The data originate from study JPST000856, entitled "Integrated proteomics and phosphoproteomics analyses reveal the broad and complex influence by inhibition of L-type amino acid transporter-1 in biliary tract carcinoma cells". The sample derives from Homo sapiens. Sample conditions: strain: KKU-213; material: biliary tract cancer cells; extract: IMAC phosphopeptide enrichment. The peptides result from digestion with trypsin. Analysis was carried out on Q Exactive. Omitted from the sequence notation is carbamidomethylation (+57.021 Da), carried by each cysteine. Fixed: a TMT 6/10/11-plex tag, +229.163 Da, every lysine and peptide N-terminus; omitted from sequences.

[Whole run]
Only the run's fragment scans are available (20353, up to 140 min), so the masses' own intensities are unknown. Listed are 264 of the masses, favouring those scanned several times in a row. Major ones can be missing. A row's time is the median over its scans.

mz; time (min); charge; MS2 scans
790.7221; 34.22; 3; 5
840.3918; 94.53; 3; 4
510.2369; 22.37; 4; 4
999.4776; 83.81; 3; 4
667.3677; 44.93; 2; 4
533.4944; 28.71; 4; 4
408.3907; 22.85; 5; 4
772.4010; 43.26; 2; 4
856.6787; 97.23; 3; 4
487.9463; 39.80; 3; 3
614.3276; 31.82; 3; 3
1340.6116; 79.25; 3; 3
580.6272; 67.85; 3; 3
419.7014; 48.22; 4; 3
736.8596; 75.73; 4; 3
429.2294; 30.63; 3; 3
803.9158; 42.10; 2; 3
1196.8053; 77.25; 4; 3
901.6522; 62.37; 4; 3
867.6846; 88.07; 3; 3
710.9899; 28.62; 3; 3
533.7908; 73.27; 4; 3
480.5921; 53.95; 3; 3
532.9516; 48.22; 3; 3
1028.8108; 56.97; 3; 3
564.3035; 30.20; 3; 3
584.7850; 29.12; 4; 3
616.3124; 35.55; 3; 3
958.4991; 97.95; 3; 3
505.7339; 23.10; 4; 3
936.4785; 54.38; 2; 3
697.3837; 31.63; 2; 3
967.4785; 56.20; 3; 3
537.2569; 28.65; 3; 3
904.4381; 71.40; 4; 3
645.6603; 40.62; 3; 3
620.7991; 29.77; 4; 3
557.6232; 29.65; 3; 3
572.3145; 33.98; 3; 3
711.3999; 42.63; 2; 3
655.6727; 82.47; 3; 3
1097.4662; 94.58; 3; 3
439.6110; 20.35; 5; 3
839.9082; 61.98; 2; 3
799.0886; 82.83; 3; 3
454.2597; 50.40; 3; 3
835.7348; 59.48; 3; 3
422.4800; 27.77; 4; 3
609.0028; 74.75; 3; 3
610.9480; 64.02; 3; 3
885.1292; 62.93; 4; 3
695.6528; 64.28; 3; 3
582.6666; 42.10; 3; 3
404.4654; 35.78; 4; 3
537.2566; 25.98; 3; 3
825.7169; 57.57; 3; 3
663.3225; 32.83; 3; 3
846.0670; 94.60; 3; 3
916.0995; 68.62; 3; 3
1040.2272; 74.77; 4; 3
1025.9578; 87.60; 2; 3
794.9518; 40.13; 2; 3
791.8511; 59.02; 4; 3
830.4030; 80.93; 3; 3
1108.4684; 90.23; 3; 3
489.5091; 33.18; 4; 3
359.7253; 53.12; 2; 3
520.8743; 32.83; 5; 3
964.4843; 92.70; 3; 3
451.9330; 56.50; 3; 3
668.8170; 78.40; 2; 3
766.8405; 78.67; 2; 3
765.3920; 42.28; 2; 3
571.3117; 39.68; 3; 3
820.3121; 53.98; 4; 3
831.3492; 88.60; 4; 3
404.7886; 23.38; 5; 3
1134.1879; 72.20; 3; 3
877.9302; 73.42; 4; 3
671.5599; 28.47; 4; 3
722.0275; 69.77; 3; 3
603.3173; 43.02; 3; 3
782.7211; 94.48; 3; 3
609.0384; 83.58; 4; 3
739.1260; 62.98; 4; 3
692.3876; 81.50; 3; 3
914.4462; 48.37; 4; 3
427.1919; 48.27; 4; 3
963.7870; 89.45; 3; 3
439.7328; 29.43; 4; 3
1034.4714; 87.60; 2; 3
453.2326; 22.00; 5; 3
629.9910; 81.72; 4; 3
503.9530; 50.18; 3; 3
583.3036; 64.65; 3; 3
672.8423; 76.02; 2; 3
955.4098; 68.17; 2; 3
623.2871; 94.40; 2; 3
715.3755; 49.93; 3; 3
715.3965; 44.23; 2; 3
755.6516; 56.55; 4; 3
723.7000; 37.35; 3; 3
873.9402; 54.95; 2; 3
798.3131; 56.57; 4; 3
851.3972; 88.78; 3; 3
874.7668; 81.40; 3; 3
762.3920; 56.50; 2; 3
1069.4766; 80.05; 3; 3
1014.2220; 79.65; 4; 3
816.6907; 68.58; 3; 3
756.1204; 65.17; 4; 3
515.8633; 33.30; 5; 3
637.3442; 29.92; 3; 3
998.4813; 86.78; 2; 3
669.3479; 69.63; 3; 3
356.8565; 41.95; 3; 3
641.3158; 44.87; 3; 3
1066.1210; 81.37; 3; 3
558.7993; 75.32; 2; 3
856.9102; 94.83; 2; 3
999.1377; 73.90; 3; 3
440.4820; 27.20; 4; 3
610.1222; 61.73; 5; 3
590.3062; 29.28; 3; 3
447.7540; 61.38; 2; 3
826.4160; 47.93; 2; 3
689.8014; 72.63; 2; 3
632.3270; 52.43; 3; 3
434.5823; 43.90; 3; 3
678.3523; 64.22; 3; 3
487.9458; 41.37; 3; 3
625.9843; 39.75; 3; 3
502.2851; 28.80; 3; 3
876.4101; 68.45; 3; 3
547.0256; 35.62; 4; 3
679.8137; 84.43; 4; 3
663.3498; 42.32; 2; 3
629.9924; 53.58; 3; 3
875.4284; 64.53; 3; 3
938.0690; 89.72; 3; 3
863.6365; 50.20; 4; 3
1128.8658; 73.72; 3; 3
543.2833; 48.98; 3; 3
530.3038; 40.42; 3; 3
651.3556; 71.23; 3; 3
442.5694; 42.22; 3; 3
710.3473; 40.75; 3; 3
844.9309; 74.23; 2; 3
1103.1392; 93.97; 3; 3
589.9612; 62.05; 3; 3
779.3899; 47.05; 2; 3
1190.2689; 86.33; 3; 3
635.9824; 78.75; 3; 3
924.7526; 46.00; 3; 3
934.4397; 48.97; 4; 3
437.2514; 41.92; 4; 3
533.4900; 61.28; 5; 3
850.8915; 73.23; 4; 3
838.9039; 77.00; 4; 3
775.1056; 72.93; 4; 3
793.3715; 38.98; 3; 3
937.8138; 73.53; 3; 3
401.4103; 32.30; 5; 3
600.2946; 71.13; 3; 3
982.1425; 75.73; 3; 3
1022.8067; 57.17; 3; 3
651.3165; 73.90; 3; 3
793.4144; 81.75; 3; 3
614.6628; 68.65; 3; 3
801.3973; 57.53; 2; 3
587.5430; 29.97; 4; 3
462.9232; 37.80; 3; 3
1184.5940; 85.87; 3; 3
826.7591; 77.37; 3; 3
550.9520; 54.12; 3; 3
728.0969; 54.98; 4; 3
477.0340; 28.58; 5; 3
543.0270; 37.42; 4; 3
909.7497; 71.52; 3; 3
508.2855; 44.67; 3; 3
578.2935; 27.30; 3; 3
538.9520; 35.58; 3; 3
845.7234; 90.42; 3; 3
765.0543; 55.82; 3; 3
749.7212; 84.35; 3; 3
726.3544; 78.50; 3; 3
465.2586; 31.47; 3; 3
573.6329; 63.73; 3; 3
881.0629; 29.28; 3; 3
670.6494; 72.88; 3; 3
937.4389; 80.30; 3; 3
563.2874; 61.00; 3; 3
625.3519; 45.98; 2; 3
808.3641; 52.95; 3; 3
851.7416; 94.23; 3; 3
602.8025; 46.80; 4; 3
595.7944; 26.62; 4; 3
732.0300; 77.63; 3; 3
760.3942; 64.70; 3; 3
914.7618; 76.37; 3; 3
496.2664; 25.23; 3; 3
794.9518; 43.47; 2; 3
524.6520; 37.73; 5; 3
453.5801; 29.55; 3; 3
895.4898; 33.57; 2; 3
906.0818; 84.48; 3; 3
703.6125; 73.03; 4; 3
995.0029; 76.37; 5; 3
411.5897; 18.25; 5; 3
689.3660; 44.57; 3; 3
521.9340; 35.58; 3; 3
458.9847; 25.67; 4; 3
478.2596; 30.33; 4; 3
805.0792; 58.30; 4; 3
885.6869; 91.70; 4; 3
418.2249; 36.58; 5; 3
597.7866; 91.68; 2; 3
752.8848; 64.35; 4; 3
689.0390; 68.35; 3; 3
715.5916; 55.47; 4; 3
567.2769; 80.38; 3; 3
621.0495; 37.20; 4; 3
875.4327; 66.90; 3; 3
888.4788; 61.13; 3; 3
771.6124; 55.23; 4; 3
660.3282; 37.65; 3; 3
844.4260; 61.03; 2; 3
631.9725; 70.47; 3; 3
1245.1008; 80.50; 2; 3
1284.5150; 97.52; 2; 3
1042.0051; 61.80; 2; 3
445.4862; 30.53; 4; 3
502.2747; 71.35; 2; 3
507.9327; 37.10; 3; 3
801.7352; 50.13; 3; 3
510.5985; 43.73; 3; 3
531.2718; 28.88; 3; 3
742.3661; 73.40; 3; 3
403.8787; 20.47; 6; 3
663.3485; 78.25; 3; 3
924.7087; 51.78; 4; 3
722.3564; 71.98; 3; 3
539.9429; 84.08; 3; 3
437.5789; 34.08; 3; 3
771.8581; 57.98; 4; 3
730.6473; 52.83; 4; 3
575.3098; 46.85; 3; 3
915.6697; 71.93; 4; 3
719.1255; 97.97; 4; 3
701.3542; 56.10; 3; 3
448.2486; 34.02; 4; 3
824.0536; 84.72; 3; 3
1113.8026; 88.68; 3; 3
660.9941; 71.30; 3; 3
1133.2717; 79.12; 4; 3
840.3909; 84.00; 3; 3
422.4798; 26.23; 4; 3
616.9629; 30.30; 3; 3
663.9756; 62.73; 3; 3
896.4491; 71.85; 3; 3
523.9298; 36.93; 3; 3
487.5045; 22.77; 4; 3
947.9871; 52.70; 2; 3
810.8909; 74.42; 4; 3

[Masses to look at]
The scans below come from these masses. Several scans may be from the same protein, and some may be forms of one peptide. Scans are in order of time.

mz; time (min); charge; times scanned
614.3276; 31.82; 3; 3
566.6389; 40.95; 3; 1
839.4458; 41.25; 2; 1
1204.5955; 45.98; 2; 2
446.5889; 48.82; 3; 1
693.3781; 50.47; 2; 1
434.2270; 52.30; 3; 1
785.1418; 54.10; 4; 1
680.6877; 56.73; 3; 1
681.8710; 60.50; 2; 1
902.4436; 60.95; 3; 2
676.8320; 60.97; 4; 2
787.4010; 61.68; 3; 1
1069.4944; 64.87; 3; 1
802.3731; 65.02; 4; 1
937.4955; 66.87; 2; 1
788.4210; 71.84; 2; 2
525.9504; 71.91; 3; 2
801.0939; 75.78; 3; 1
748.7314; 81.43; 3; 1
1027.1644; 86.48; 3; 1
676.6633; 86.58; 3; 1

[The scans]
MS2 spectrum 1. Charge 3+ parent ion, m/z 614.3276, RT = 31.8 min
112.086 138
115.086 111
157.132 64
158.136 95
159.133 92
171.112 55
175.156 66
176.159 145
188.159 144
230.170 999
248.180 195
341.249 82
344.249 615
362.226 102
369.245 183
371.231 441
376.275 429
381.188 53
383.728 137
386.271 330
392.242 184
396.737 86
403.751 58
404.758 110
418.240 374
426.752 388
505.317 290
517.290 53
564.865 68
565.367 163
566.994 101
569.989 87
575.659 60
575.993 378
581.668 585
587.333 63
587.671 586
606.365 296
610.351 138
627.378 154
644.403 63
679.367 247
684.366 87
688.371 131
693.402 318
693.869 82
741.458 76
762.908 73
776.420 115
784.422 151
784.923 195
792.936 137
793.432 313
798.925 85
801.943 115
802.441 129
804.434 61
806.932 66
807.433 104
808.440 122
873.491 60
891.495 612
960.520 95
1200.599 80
Peak assignments: {"R-NH3 immonium": 112.086, "whole tag": 230.170, "y1+": 376.275, "b5-NH3++": 383.728, "b1+": 386.271, "b5++": 392.242, "b6-H3PO4++": 426.752, "y2+": 505.317, "prec-H3PO4+++": 581.668, "y3+": 606.365, "b4-NH3+": 610.351, "b4+": 627.378, "y11-H3PO4++": 679.367, "b11-H3PO4++": 684.366, "y4+": 693.402, "y6-H2O+": 873.491, "y6+": 891.495, "y7-H3PO4+": 960.520}
Candidate sequences:
1) RPSGRS[+79.9663]PTSTEK	near certain
Source protein: Pleckstrin homology domain-containing family G member 3 (PLEKHG3, A1L390)

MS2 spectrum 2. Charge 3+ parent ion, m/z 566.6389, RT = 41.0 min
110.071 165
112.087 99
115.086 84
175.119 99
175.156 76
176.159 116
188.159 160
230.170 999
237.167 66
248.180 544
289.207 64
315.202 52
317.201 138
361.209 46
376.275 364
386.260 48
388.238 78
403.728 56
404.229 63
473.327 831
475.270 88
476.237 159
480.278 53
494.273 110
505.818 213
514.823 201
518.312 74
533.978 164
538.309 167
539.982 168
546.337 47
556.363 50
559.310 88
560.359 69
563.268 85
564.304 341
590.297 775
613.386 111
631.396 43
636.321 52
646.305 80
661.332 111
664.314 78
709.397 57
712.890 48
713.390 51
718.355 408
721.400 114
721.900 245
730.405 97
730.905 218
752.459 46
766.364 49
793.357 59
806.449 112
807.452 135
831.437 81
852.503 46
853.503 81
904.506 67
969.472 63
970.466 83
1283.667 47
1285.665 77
Peak assignments: {"R-NH3 immonium": 112.087, "whole tag": 230.170, "y2++": 237.167, "a1+": 289.207, "b1+": 317.201, "y1+": 376.275, "b2+": 388.238, "y2+": 473.327, "b3+": 475.270, "b8++": 494.273, "y8-H3PO4++": 505.818, "prec-H3PO4+++": 533.978, "y3-H3PO4+": 556.363, "b10-H3PO4++": 564.304, "b4+": 590.297, "y4-H3PO4+": 613.386, "b5+": 661.332, "b6+": 718.355, "b7+": 831.437}
Candidate sequences:
1) SASDAGIRGT[+79.9663]PK	near certain
Source protein: SH3 and PX domain-containing protein 2A (SH3PXD2A, Q5TCZ1)

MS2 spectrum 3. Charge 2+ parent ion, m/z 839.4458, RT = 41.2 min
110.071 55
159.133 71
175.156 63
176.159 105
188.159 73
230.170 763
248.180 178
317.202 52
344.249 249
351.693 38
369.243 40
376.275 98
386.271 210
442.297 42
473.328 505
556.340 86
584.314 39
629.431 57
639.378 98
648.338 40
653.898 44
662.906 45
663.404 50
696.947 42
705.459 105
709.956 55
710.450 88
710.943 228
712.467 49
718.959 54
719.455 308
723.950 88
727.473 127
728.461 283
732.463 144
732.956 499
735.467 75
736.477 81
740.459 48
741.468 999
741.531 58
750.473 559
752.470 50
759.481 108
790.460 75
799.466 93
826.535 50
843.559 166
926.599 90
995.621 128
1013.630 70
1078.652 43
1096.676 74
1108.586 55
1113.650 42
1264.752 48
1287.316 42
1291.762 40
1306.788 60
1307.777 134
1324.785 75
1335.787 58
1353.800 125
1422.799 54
Peak assignments: {"whole tag": 230.170, "y1+": 376.275, "b1+": 386.271, "y2+": 473.328, "b3-H3PO4+": 556.340, "y3+": 629.431, "y4-H2O+": 712.467, "prec-H3PO4++": 790.460, "y5-NH3+": 826.535, "y5+": 843.559, "y6-H3PO4+": 926.599, "y7-H3PO4+": 1013.630}
Candidate sequences:
1) RT[+79.9663]ST[+79.9663]LTRPK	likely
2) RTS[+79.9663]T[+79.9663]LTRPK	long shot
3) RT[+79.9663]STLT[+79.9663]RPK	long shot
Source protein: SH3 and PX domain-containing protein 2A (SH3PXD2A, Q5TCZ1)

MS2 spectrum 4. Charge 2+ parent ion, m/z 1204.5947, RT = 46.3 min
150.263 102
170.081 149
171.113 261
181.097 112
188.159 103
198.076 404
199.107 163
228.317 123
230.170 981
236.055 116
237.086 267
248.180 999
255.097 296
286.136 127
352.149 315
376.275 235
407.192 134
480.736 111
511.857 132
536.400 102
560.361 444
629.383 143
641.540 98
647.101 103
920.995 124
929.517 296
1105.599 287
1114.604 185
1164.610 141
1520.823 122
Peak assignments: no assignments
Candidate sequences: unidentified

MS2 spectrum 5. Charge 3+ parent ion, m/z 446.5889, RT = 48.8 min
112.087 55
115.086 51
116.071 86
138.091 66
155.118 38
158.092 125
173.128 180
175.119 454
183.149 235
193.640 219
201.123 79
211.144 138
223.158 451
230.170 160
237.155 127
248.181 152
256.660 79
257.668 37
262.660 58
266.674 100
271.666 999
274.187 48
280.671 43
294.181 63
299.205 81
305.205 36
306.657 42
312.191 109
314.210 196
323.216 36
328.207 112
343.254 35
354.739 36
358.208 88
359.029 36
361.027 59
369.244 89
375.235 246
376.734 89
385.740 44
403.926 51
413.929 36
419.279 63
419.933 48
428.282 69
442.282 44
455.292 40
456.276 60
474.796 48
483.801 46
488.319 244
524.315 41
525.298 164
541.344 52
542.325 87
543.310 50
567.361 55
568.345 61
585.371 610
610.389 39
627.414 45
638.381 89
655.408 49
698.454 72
Peak assignments: {"R-NH3 immonium": 112.087, "y1-NH3+": 158.092, "int(TV-CO)": 173.128, "y1+": 175.119, "int(IP-CO)": 183.149, "b1++": 193.640, "int(TV)": 201.123, "int(IP)": 211.144, "whole tag": 230.170, "b2++": 237.155, "b3-H3PO4++": 271.666, "y2+": 274.187, "int(PIT-H2O)": 294.181, "int(PIT)": 312.191, "b4-H3PO4++": 328.207, "y3-NH3+": 358.208, "y3+": 375.235, "b5-H3PO4++": 376.734, "prec-H3PO4+++": 413.929, "b2-H2O+": 455.292, "b2-NH3+": 456.276, "b7-H3PO4++": 483.801, "y4+": 488.319, "b3-H3PO4+": 542.325, "y5-H2O+": 567.361, "y5-NH3+": 568.345, "y5+": 585.371, "b4-H3PO4+": 655.408, "y6+": 698.454}
Candidate sequences:
1) RSS[+79.9663]IPITVR	very likely
2) RS[+79.9663]SIPITVR	long shot
Source protein: DNA replication licensing factor MCM5 (MCM5, P33992)

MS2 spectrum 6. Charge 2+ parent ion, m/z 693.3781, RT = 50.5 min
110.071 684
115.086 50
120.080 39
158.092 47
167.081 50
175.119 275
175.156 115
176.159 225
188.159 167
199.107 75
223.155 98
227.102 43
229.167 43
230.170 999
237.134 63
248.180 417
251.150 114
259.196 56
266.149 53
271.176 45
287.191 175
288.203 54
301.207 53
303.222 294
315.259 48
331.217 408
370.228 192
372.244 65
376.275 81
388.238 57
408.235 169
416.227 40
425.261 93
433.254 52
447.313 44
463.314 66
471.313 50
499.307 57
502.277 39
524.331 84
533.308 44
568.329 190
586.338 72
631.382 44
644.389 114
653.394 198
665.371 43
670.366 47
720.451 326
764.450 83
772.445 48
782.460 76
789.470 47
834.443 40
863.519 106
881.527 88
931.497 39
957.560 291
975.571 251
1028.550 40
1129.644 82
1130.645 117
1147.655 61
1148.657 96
Peak assignments: {"H immonium": 110.071, "y1-NH3+": 158.092, "y1+": 175.119, "int(HI-CO)": 223.155, "whole tag": 230.170, "int(VH)": 237.134, "int(HI)": 251.150, "y2-NH3+": 271.176, "y2+": 288.203, "a1+": 303.222, "b1+": 331.217, "y3-NH3+": 408.235, "y3+": 425.261, "int(PVVH)": 433.254, "a3+": 471.313, "b3+": 499.307, "y4+": 524.331, "b4-H3PO4+": 568.329, "prec-H3PO4++": 644.389, "y6+": 720.451, "b6-H3PO4+": 764.450, "y7-H3PO4+": 789.470, "b7-H3PO4+": 863.519, "y9-H3PO4+": 957.560}
Candidate sequences:
1) TPAS[+79.9663]PVVHIR	near certain
Source protein: Heterogeneous nuclear ribonucleoprotein L (HNRNPL, P14866)

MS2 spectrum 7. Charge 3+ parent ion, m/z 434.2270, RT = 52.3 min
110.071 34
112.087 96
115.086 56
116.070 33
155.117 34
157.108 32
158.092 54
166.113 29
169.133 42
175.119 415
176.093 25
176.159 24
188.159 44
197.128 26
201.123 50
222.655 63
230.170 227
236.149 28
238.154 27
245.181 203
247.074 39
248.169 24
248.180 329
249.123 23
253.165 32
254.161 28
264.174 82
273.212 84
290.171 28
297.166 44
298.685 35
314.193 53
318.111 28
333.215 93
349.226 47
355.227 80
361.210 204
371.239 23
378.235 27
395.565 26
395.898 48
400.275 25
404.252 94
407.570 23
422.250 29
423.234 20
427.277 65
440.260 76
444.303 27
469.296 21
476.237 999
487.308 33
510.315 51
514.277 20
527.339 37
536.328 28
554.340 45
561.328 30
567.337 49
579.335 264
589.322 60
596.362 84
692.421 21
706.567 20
Peak assignments: {"R-NH3 immonium": 112.087, "y1-H2O+": 157.108, "y1-NH3+": 158.092, "y2++": 166.113, "y1+": 175.119, "int(IS)": 201.123, "y3++": 222.655, "whole tag": 230.170, "y4-H3PO4++": 264.174, "y2-NH3+": 314.193, "a1+": 333.215, "b1+": 361.210, "y3-NH3+": 427.277, "y3+": 444.303, "b2+": 476.237, "y4-H3PO4+": 527.339, "a3+": 561.328, "b3+": 589.322}
Candidate sequences:
1) MDIST[+79.9663]LRR	very likely
2) MDIS[+79.9663]TLRR	long shot
Source protein: SH3 and PX domain-containing protein 2A (SH3PXD2A, Q5TCZ1)

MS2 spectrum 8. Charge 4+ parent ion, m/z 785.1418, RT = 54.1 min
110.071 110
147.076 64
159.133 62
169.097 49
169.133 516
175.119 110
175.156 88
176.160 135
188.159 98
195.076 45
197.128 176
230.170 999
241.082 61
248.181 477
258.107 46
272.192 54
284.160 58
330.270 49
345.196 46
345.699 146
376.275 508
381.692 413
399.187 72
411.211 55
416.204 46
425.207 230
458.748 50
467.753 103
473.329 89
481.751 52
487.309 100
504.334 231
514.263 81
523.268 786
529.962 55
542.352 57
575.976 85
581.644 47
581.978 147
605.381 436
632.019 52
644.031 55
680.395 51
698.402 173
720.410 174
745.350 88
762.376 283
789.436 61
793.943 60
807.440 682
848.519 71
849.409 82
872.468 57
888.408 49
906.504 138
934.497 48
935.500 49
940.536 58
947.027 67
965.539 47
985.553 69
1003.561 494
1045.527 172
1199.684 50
Peak assignments: {"int(PV-CO)": 169.133, "int(PV)": 197.128, "whole tag": 230.170, "int(PVS)": 284.160, "y1+": 376.275, "b4++": 381.692, "int(PVSD)": 399.187, "b5-H2O++": 416.204, "b5++": 425.207, "b6++": 481.751, "y2+": 504.334, "b7-H3PO4++": 523.268, "int(PSK)": 542.352, "y3+": 605.381, "y4+": 720.410, "b4-NH3+": 745.350, "b4+": 762.376, "y5-H2O+": 789.436, "b10-H3PO4++": 793.943, "y5+": 807.440, "b5+": 849.409, "y6+": 906.504, "y7-H2O+": 985.553, "y7+": 1003.561, "b7-H3PO4+": 1045.527, "y9+": 1199.684}
Candidate sequences:
1) RTCDSIT[+79.9663]PSKSS[+79.9663]PVPVSDTQK	likely
2) RTCDSIT[+79.9663]PSKS[+79.9663]SPVPVSDTQK	long shot
Source protein: Nucleolar protein 8 (NOL8, Q76FK4)

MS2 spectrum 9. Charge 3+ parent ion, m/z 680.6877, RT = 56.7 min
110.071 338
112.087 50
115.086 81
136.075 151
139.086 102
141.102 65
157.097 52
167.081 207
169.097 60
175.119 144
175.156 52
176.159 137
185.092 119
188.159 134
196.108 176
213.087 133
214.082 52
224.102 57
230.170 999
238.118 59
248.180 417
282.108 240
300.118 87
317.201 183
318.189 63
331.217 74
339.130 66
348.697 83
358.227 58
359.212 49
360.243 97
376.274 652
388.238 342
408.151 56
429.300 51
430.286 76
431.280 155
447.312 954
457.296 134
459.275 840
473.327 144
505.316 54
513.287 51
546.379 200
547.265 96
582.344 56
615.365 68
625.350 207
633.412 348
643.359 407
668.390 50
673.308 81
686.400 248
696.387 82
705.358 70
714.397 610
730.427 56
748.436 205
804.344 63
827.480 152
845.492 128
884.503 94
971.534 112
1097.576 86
Peak assignments: {"int(AP-CO)": 141.102, "int(PS-CO)": 157.097, "int(PS-H2O)": 167.081, "int(AP)": 169.097, "int(PS)": 185.092, "int(PD)": 213.087, "whole tag": 230.170, "int(PDS-H2O)": 282.108, "int(PDS)": 300.118, "b1+": 317.201, "a2+": 360.243, "y1+": 376.274, "b2+": 388.238, "y2-H2O+": 429.300, "y2-NH3+": 430.286, "a3+": 431.280, "y2+": 447.312, "b3+": 459.275, "y3+": 546.379, "a5+": 615.365, "b5-H2O+": 625.350, "y4+": 633.412, "b5+": 643.359, "a6+": 686.400, "b6-H2O+": 696.387, "b6+": 714.397, "y5-H2O+": 730.427, "y5+": 748.436, "b7+": 827.480, "y6+": 845.492, "b8+": 884.503, "b9+": 971.534, "b11-H3PO4+": 1097.576}
Candidate sequences:
1) SAAPSALGSGS[+79.9663]PDSVAK	very likely
2) SAAPSALGS[+79.9663]GSPDSVAK	long shot
Source protein: Protein turtle homolog A (IGSF9, Q9P2J2)

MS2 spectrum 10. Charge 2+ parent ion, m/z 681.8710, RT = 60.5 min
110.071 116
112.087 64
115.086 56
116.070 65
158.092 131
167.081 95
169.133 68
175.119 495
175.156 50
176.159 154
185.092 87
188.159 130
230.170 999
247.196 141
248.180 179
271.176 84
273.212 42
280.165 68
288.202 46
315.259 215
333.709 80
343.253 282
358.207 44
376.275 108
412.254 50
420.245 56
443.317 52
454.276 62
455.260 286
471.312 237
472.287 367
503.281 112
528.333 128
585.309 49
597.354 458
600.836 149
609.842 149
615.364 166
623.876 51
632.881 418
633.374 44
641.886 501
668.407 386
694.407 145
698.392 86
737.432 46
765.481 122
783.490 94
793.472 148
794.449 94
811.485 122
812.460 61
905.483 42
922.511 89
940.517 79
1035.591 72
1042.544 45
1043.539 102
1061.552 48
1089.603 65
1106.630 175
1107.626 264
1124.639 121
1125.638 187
Peak assignments: {"R-NH3 immonium": 112.087, "y1-NH3+": 158.092, "int(PS-H2O)": 167.081, "y1+": 175.119, "int(PS)": 185.092, "whole tag": 230.170, "y2-NH3+": 271.176, "y2+": 288.202, "a1+": 315.259, "b1+": 343.253, "y3-NH3+": 358.207, "a2+": 443.317, "y4-H2O+": 454.276, "y4-NH3+": 455.260, "b2+": 471.312, "y4+": 472.287, "b3+": 528.333, "b4-H3PO4+": 597.354, "prec-H3PO4++": 632.881, "y6+": 668.407, "b5-H3PO4+": 694.407, "y7-H3PO4+": 737.432, "b6-H3PO4+": 793.472, "y8-H3PO4+": 794.449, "y9-H3PO4+": 922.511}
Candidate sequences:
1) LQGS[+79.9663]PVPSLR	near certain
Source protein: Protein turtle homolog A (IGSF9, Q9P2J2)

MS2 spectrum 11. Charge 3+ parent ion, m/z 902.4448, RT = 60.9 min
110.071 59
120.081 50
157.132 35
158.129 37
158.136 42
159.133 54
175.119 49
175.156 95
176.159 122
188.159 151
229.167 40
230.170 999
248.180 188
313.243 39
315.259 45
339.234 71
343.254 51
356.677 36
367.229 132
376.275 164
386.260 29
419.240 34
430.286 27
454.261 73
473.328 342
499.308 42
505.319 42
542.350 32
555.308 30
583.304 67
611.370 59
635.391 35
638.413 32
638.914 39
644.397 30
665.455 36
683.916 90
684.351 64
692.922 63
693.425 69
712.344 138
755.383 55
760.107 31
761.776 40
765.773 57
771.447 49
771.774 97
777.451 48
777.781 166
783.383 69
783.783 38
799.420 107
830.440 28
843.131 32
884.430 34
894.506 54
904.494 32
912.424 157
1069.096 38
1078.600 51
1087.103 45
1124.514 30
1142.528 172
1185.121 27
Peak assignments: {"H immonium": 110.071, "F immonium": 120.081, "whole tag": 230.170, "a1+": 339.234, "b4++": 356.677, "b1+": 367.229, "y1+": 376.275, "b2+": 454.261, "y2+": 473.328, "y3-H3PO4+": 542.350, "a3+": 555.308, "b3+": 583.304, "y7-H3PO4++": 635.391, "int(PPLK)": 665.455, "y8-H3PO4++": 683.916, "a4+": 684.351, "b4+": 712.344, "a5+": 755.383, "b5+": 783.383, "a6+": 884.430, "b6+": 912.424, "b8-H3PO4+": 1142.528}
Candidate sequences:
1) HSEEAEFT[+79.9663]PPLKCS[+79.9663]PK via the M+1 peak	near certain
Source protein: DNA-directed RNA polymerase I subunit RPA43 (POLR1F, Q3B726)

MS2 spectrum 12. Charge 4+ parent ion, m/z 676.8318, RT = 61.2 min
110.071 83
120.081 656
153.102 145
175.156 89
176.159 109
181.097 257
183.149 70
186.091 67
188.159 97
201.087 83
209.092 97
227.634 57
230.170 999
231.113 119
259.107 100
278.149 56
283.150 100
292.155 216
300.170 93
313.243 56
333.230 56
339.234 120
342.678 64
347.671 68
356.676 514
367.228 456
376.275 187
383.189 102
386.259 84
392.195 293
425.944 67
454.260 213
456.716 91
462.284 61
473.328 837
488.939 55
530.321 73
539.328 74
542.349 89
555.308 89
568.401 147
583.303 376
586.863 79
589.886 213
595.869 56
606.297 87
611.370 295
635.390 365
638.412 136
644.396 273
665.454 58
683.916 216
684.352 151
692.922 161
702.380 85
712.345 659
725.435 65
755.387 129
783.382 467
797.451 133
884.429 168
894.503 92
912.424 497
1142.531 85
Peak assignments: {"H immonium": 110.071, "F immonium": 120.081, "int(EA)": 201.087, "b2++": 227.634, "whole tag": 230.170, "b3-H2O++": 283.150, "b3++": 292.155, "a1+": 339.234, "b4-H2O++": 347.671, "b4++": 356.676, "b1+": 367.228, "y1+": 376.275, "b5-H2O++": 383.189, "b5++": 392.195, "b2+": 454.260, "b6++": 456.716, "y2+": 473.328, "y8+++": 488.939, "y5-H3PO4++": 530.321, "y3-H3PO4+": 542.349, "a3+": 555.308, "int(PLK)": 568.401, "b3+": 583.303, "y6-H3PO4++": 586.863, "y7-H3PO4++": 635.390, "int(PPLK)": 665.454, "y8-H3PO4++": 683.916, "a4+": 684.352, "y4-H3PO4+": 702.380, "b4+": 712.345, "a5+": 755.387, "b5+": 783.382, "a6+": 884.429, "b6+": 912.424, "b8-H3PO4+": 1142.531}
Candidate sequences:
1) HSEEAEFT[+79.9663]PPLKCS[+79.9663]PK	near certain
Source protein: DNA-directed RNA polymerase I subunit RPA43 (POLR1F, Q3B726)

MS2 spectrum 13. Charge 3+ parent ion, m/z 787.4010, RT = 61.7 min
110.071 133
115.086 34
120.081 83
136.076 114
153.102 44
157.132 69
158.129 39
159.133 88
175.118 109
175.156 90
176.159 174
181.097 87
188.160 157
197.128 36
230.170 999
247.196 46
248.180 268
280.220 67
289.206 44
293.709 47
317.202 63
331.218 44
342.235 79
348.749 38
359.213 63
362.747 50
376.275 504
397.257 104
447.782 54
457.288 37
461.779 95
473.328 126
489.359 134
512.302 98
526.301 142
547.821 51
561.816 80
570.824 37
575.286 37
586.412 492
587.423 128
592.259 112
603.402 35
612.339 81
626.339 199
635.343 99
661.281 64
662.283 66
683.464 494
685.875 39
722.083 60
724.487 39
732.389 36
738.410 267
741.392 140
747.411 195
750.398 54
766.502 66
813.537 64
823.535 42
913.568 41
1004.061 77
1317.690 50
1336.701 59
Peak assignments: {"H immonium": 110.071, "F immonium": 120.081, "whole tag": 230.170, "y3++": 293.709, "y4++": 342.235, "b2++": 362.747, "y1+": 376.275, "b3-H3PO4++": 397.257, "y6-H3PO4++": 457.288, "b4-H3PO4++": 461.779, "y2+": 489.359, "b5-H3PO4++": 526.301, "b6-H3PO4++": 561.816, "b5++": 575.286, "y3+": 586.412, "b1+": 587.423, "b7-H3PO4++": 626.339, "y4+": 683.464, "b2+": 724.487, "y5-H3PO4+": 766.502, "y6-H3PO4+": 913.568}
Candidate sequences:
1) KHS[+79.9663]EEAEFT[+79.9663]PPLK	near certain
Source protein: DNA-directed RNA polymerase I subunit RPA43 (POLR1F, Q3B726)

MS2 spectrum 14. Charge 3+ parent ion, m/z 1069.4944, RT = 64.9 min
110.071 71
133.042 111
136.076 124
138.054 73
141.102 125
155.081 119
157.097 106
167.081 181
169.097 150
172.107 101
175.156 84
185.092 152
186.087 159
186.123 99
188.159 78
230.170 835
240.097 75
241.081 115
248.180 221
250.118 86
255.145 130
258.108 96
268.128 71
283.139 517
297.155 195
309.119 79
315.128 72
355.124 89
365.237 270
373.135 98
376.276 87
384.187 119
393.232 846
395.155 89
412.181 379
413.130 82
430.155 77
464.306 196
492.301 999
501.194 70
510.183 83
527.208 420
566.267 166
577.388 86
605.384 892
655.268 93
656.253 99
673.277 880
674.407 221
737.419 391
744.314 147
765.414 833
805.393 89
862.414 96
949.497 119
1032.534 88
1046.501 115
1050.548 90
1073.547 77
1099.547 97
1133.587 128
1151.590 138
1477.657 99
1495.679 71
Peak assignments: {"C(cam) immonium": 133.042, "Y immonium": 136.076, "int(PA-CO)": 141.102, "int(PG)": 155.081, "int(PS-CO)": 157.097, "int(PS-H2O)": 167.081, "int(PA)": 169.097, "int(PS)": 185.092, "int(GQ)": 186.087, "whole tag": 230.170, "int(QE-H2O)": 240.097, "int(QE)": 258.108, "int(PGQ)": 283.139, "int(PAQ)": 297.155, "int(GQE)": 315.128, "a1+": 365.237, "y4-H2O+": 373.135, "b1+": 393.232, "int(QPAD)": 412.181, "int(GQED)": 430.155, "a2+": 464.306, "b2+": 492.301, "y5-H2O+": 501.194, "int(PGQED)": 527.208, "a3+": 577.388, "b3+": 605.384, "y7-H2O+": 655.268, "y7-NH3+": 656.253, "y7+": 673.277, "a4+": 737.419, "y8+": 744.314, "b4+": 765.414, "b6+": 949.497, "b7-H2O+": 1032.534, "b7+": 1050.548, "b8-H2O+": 1133.587, "b8+": 1151.590, "y16-H2O+": 1477.657, "y16+": 1495.679}
Candidate sequences:
1) YVLCPSTTPS[+79.9663]PAQPADRGSPAAPGQEDGA	toss-up
2) YVLCPSTTPSPAQPADRGS[+79.9663]PAAPGQEDGA	long shot
Source protein: Tyrosine-protein kinase receptor UFO (AXL, P30530)

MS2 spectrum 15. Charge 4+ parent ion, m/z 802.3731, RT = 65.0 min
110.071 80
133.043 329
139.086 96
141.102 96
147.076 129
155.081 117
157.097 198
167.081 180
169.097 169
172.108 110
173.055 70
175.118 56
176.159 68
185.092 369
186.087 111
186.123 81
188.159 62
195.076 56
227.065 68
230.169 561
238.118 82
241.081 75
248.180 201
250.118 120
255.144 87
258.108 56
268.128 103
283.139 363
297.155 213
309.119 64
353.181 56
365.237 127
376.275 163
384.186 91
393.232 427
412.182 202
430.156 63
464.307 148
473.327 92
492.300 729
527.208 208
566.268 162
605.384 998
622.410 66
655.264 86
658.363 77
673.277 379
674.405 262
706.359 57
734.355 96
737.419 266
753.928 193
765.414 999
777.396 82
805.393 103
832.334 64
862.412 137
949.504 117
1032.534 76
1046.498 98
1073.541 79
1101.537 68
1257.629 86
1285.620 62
Peak assignments: {"C(cam) immonium": 133.043, "y2+": 147.076, "whole tag": 230.169, "int(PGQ)": 283.139, "int(PAQ)": 297.155, "int(PSPA)": 353.181, "a1+": 365.237, "int(SPAQ)": 384.186, "b1+": 393.232, "int(QPAD)": 412.182, "int(GQED)": 430.156, "a2+": 464.307, "b2+": 492.300, "int(PGQED)": 527.208, "b3+": 605.384, "y7-H2O+": 655.264, "y7+": 673.277, "a4+": 737.419, "b4+": 765.414, "b6+": 949.504, "b7-H2O+": 1032.534}
Candidate sequences:
1) YVLCPSTT[+79.9663]PSPAQPADRGSPAAPGQEDGA	toss-up
2) YVLCPST[+79.9663]TPSPAQPADRGSPAAPGQEDGA	long shot
3) YVLCPSTTPSPAQPADRGS[+79.9663]PAAPGQEDGA	long shot
4) YVLCPSTTPS[+79.9663]PAQPADRGSPAAPGQEDGA	long shot
Source protein: Tyrosine-protein kinase receptor UFO (AXL, P30530)

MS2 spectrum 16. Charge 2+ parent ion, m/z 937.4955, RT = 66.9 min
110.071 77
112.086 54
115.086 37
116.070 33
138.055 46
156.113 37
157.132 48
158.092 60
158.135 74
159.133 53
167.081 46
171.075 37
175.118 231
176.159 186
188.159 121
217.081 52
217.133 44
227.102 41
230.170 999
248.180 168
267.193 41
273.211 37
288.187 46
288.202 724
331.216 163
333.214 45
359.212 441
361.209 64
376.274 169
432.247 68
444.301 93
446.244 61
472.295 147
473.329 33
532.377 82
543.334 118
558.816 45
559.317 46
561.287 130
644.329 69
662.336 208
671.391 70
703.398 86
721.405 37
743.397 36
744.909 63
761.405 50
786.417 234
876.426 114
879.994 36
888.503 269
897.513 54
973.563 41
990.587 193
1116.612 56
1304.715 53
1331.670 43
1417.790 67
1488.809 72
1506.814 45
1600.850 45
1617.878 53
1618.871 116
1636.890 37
Peak assignments: {"R-NH3 immonium": 112.086, "y1-NH3+": 158.092, "y1+": 175.118, "whole tag": 230.170, "y2+": 288.202, "a1+": 331.216, "b1+": 359.212, "a2+": 444.301, "b2+": 472.295, "b3+": 543.334, "b4+": 671.391, "b9-H3PO4++": 744.909, "b5+": 786.417, "prec-H3PO4++": 888.503, "y6-H3PO4+": 990.587, "y9-H3PO4+": 1304.715, "y10-H3PO4+": 1417.790, "b9-H3PO4+": 1488.809}
Candidate sequences:
1) EIAQDFKT[+79.9663]DLR	near certain
Source protein: Histone H3.3 (H3-3A, P84243) (or a close relative)

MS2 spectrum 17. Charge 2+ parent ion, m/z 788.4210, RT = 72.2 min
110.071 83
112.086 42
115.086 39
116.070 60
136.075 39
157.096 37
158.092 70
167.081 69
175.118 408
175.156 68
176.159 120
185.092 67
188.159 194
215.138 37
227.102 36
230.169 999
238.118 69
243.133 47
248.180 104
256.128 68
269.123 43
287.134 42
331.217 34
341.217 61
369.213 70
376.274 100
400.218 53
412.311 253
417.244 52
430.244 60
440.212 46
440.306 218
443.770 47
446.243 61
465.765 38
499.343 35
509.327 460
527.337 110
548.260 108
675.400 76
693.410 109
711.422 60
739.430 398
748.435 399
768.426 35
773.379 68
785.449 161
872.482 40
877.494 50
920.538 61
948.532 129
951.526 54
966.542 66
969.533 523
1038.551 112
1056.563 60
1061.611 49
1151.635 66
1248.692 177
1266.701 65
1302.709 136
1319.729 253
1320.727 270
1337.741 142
Peak assignments: {"R-NH3 immonium": 112.086, "int(PS-CO)": 157.096, "y1-NH3+": 158.092, "int(PS-H2O)": 167.081, "y1+": 175.118, "int(PS)": 185.092, "int(LE-CO)": 215.138, "whole tag": 230.169, "int(PSA-H2O)": 238.118, "int(LE)": 243.133, "int(PSA)": 256.128, "y2-NH3+": 287.134, "int(PSAI)": 369.213, "y3-NH3+": 400.218, "a2+": 412.311, "y3+": 417.244, "int(PSPSA)": 440.212, "b2+": 440.306, "b3-H3PO4+": 509.327, "b5-H3PO4+": 693.410, "prec-H3PO4++": 739.430, "y7-NH3+": 768.426, "b5-H2O+": 773.379, "y7+": 785.449, "y8+": 872.482, "b7-H3PO4+": 877.494, "b8-H3PO4+": 948.532, "y9-H2O+": 951.526, "y9+": 969.533, "y10-H3PO4+": 1038.551, "b9-H3PO4+": 1061.611, "y11-H3PO4+": 1151.635}
Candidate sequences:
1) PIS[+79.9663]PSPSAILER	near certain
Source protein: Sickle tail protein homolog (KIAA1217, Q5T5P2)

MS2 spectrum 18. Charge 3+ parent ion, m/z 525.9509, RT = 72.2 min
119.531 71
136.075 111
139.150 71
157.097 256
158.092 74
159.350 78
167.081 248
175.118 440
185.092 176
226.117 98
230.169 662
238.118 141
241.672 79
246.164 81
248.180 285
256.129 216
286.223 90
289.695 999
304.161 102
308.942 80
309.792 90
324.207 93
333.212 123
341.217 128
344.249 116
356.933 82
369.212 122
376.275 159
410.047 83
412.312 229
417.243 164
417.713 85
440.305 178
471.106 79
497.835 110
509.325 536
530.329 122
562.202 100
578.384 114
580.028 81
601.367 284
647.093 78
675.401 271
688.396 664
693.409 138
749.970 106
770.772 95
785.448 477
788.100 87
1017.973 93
Same neutral mass as scan 17, at another charge and at about the same time. Recurring here: that scan's b2+, y1+, y3+ and y7+.
Peak assignments: {"y1-NH3+": 158.092, "y1+": 175.118, "whole tag": 230.169, "int(PSA-H2O)": 238.118, "int(PSA)": 256.129, "y2+": 304.161, "int(PSAI)": 369.212, "a2+": 412.312, "y3+": 417.243, "b2+": 440.305, "b3-H3PO4+": 509.325, "y4+": 530.329, "y5+": 601.367, "y6+": 688.396, "b5-H3PO4+": 693.409, "y7+": 785.448}
Candidate sequences:
1) PIS[+79.9663]PSPSAILER	very likely
Source protein: Sickle tail protein homolog (KIAA1217, Q5T5P2)

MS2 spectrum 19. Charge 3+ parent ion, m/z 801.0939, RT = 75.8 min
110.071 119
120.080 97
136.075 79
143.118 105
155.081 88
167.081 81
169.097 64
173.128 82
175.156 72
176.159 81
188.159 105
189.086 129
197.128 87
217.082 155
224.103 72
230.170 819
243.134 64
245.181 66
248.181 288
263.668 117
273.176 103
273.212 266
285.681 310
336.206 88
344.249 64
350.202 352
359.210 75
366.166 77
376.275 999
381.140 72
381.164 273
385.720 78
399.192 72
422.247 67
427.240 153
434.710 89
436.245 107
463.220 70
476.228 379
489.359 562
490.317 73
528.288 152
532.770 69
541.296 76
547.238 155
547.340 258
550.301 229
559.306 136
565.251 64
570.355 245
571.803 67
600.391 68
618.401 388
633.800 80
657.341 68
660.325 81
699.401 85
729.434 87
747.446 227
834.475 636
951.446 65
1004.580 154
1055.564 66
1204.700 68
Peak assignments: {"int(SE-CO)": 189.086, "int(SE)": 217.082, "whole tag": 230.170, "int(EL)": 243.134, "y2++": 245.181, "b3-H3PO4++": 285.681, "b4-H3PO4++": 350.202, "y1+": 376.275, "b5-H3PO4++": 385.720, "b4++": 399.192, "b5++": 434.710, "b6-H3PO4++": 436.245, "b6-H2O++": 476.228, "y2+": 489.359, "b7-H2O++": 532.770, "b8-H3PO4++": 550.301, "b3-H3PO4+": 570.355, "y3-H2O+": 600.391, "y3+": 618.401, "b9-H2O++": 633.800, "b4-H3PO4+": 699.401, "y4-H2O+": 729.434, "y4+": 747.446, "y5+": 834.475, "b6-H2O+": 951.446, "y7+": 1004.580, "y9+": 1204.700}
Candidate sequences:
1) RT[+79.9663]TEATLN[+0.9840]SLGISEELK	likely
2) RTT[+79.9663]EATLNSLGISEELK via the M+1 peak	long shot
Source protein: Tyrosine-protein kinase receptor UFO (AXL, P30530)

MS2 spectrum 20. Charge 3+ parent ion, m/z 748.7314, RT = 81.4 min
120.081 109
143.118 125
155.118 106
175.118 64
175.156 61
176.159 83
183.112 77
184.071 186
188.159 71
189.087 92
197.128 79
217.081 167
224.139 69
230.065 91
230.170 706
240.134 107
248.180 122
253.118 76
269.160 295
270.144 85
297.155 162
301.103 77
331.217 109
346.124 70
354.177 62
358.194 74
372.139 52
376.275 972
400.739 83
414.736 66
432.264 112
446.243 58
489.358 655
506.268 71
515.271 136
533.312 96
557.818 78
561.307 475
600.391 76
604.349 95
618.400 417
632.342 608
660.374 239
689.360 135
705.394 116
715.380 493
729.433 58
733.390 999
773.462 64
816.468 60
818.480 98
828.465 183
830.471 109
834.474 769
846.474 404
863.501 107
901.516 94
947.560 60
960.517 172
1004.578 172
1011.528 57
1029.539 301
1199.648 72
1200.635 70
Peak assignments: {"int(SE-CO)": 189.087, "int(SE)": 217.081, "whole tag": 230.170, "b1+": 331.217, "int(SEE)": 346.124, "y1+": 376.275, "b2+": 432.264, "y2+": 489.358, "a3+": 533.312, "b3+": 561.307, "y3-H2O+": 600.391, "a4+": 604.349, "y3+": 618.400, "b4+": 632.342, "a5+": 705.394, "b5-H2O+": 715.380, "y4-H2O+": 729.433, "b5+": 733.390, "y5-H2O+": 816.468, "a6+": 818.480, "b6-H2O+": 828.465, "y5+": 834.474, "b6+": 846.474, "y6+": 947.560, "b7+": 960.517, "y7+": 1004.578, "b8-H3PO4+": 1029.539, "b10-H3PO4+": 1199.648}
Candidate sequences:
1) TTEATLNS[+79.9663]LGISEELK	near certain
Source protein: Tyrosine-protein kinase receptor UFO (AXL, P30530)

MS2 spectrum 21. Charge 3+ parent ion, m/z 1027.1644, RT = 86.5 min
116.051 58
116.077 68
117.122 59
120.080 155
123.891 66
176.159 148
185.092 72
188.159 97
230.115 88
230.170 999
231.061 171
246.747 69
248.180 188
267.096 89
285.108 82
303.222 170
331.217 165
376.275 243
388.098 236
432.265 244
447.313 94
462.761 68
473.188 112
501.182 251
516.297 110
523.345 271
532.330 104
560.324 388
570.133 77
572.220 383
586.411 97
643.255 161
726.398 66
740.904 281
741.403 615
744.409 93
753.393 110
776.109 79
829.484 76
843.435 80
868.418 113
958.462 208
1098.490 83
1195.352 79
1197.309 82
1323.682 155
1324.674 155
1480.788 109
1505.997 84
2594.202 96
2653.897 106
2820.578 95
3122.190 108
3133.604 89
Peak assignments: {"F immonium": 120.080, "whole tag": 230.170, "a1+": 303.222, "b1+": 331.217, "y1+": 376.275, "b2+": 432.265, "y2+": 523.345, "a3+": 532.330, "b3+": 560.324, "b5-H2O+": 726.398, "y10++": 740.904, "y10++ iso1": 741.403, "b5+": 744.409, "y4+": 753.393, "y10+": 1480.788}
Candidate sequences:
1) TTQPSINES[+79.9663]ESDPFEVVRDDFK via the M+1 peak	toss-up
2) TTQPSINESES[+79.9663]DPFEVVRDDFK via the M+1 peak	long shot
3) TTQPS[+79.9663]INESESDPFEVVRDDFK via the M+1 peak	long shot
Source protein: Nucleolar protein 8 (NOL8, Q76FK4)

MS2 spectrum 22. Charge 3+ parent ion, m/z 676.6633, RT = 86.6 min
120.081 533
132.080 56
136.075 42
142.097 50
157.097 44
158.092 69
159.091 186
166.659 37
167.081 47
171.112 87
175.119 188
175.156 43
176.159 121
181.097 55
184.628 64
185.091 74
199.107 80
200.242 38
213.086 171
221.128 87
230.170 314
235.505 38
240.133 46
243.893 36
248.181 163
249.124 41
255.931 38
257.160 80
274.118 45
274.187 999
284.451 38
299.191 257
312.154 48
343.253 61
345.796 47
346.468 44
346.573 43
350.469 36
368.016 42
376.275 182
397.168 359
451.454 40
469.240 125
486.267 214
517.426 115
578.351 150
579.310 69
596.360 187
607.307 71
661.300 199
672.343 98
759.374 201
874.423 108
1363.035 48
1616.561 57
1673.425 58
Peak assignments: {"F immonium": 120.081, "int(SP-CO)": 157.097, "y1-NH3+": 158.092, "W immonium": 159.091, "int(SP-H2O)": 167.081, "int(PT-CO)": 171.112, "y1+": 175.119, "int(PT-H2O)": 181.097, "int(SP)": 185.091, "int(PT)": 199.107, "int(PD)": 213.086, "int(TF-CO)": 221.128, "whole tag": 230.170, "int(TF)": 249.124, "y2-NH3+": 257.160, "int(SW)": 274.118, "y2+": 274.187, "int(PDV)": 312.154, "b1+": 397.168, "y4-NH3+": 469.240, "y4+": 486.267, "a3+": 579.310, "b4-H3PO4+": 596.360, "b3+": 607.307, "y5+": 672.343, "y6+": 759.374, "b6-H2O+": 874.423}
Candidate sequences:
1) S[+79.9663]PLSPTETFSWPDVR	near certain
Source protein: Pleckstrin homology domain-containing family G member 3 (PLEKHG3, A1L390)

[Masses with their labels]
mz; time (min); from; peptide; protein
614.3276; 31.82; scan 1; RPSGRS[+79.9663]PTSTEK; PLEKHG3
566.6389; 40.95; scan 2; SASDAGIRGT[+79.9663]PK; SH3PXD2A
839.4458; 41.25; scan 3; RT[+79.9663]ST[+79.9663]LTRPK (site uncertain); SH3PXD2A
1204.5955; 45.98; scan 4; unknown; -
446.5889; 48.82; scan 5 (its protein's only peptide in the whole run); RSS[+79.9663]IPITVR (site uncertain); MCM5 (rests on one peptide)
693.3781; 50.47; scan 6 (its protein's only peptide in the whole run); TPAS[+79.9663]PVVHIR; HNRNPL (rests on one peptide)
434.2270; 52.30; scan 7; MDIST[+79.9663]LRR (site uncertain); SH3PXD2A
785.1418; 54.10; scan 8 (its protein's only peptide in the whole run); RTCDSIT[+79.9663]PSKSS[+79.9663]PVPVSDTQK (site uncertain); NOL8 (rests on one peptide)
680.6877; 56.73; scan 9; SAAPSALGSGS[+79.9663]PDSVAK (site uncertain); IGSF9
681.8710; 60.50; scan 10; LQGS[+79.9663]PVPSLR; IGSF9
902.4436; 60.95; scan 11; HSEEAEFT[+79.9663]PPLKCS[+79.9663]PK via the M+1 peak; POLR1F
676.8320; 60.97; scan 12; HSEEAEFT[+79.9663]PPLKCS[+79.9663]PK; POLR1F
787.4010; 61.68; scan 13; KHS[+79.9663]EEAEFT[+79.9663]PPLK; POLR1F
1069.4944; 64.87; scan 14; YVLCPSTTPS[+79.9663]PAQPADRGSPAAPGQEDGA (site uncertain); AXL
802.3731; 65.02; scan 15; YVLCPSTT[+79.9663]PSPAQPADRGSPAAPGQEDGA (site uncertain); AXL
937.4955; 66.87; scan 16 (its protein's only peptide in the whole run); EIAQDFKT[+79.9663]DLR; H3-3A (or a close relative) (rests on one peptide)
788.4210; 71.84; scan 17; PIS[+79.9663]PSPSAILER; KIAA1217
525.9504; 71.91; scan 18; PIS[+79.9663]PSPSAILER; KIAA1217
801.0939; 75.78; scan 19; RT[+79.9663]TEATLN[+0.9840]SLGISEELK (modification uncertain); AXL
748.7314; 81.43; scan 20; TTEATLNS[+79.9663]LGISEELK; AXL
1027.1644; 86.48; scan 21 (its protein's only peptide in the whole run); TTQPSINES[+79.9663]ESDPFEVVRDDFK via the M+1 peak (site uncertain); NOL8 (rests on one peptide)
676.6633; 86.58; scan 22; S[+79.9663]PLSPTETFSWPDVR; PLEKHG3

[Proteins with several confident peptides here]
- Scans 1 and 22: 2 peptides of Pleckstrin homology domain-containing family G member 3 (PLEKHG3, A1L390). These scans cover residues 483-494 and 1037-1051 of its 1219 residues.
- Scans 2, 3 and 7: 3 peptides of SH3 and PX domain-containing protein 2A (SH3PXD2A, Q5TCZ1). These scans cover residues 513-521, 722-733 and 773-780 of its 1133 residues.
- Scans 8 and 21: 2 peptides of Nucleolar protein 8 (NOL8, Q76FK4). These scans cover residues 257-277 and 321-342 of its 1167 residues.
- Scans 9 and 10: 2 peptides of Protein turtle homolog A (IGSF9, Q9P2J2). These scans cover residues 787-803 and 806-815 of its 1179 residues.
- Scans 11, 12 and 13: 2 peptides of DNA-directed RNA polymerase I subunit RPA43 (POLR1F, Q3B726). These scans cover residues 314-330 of its 338 residues.
- Scans 14, 15, 19 and 20: 3 peptides of Tyrosine-protein kinase receptor UFO (AXL, P30530). These scans cover residues 507-523 and 866-894 of its 894 residues.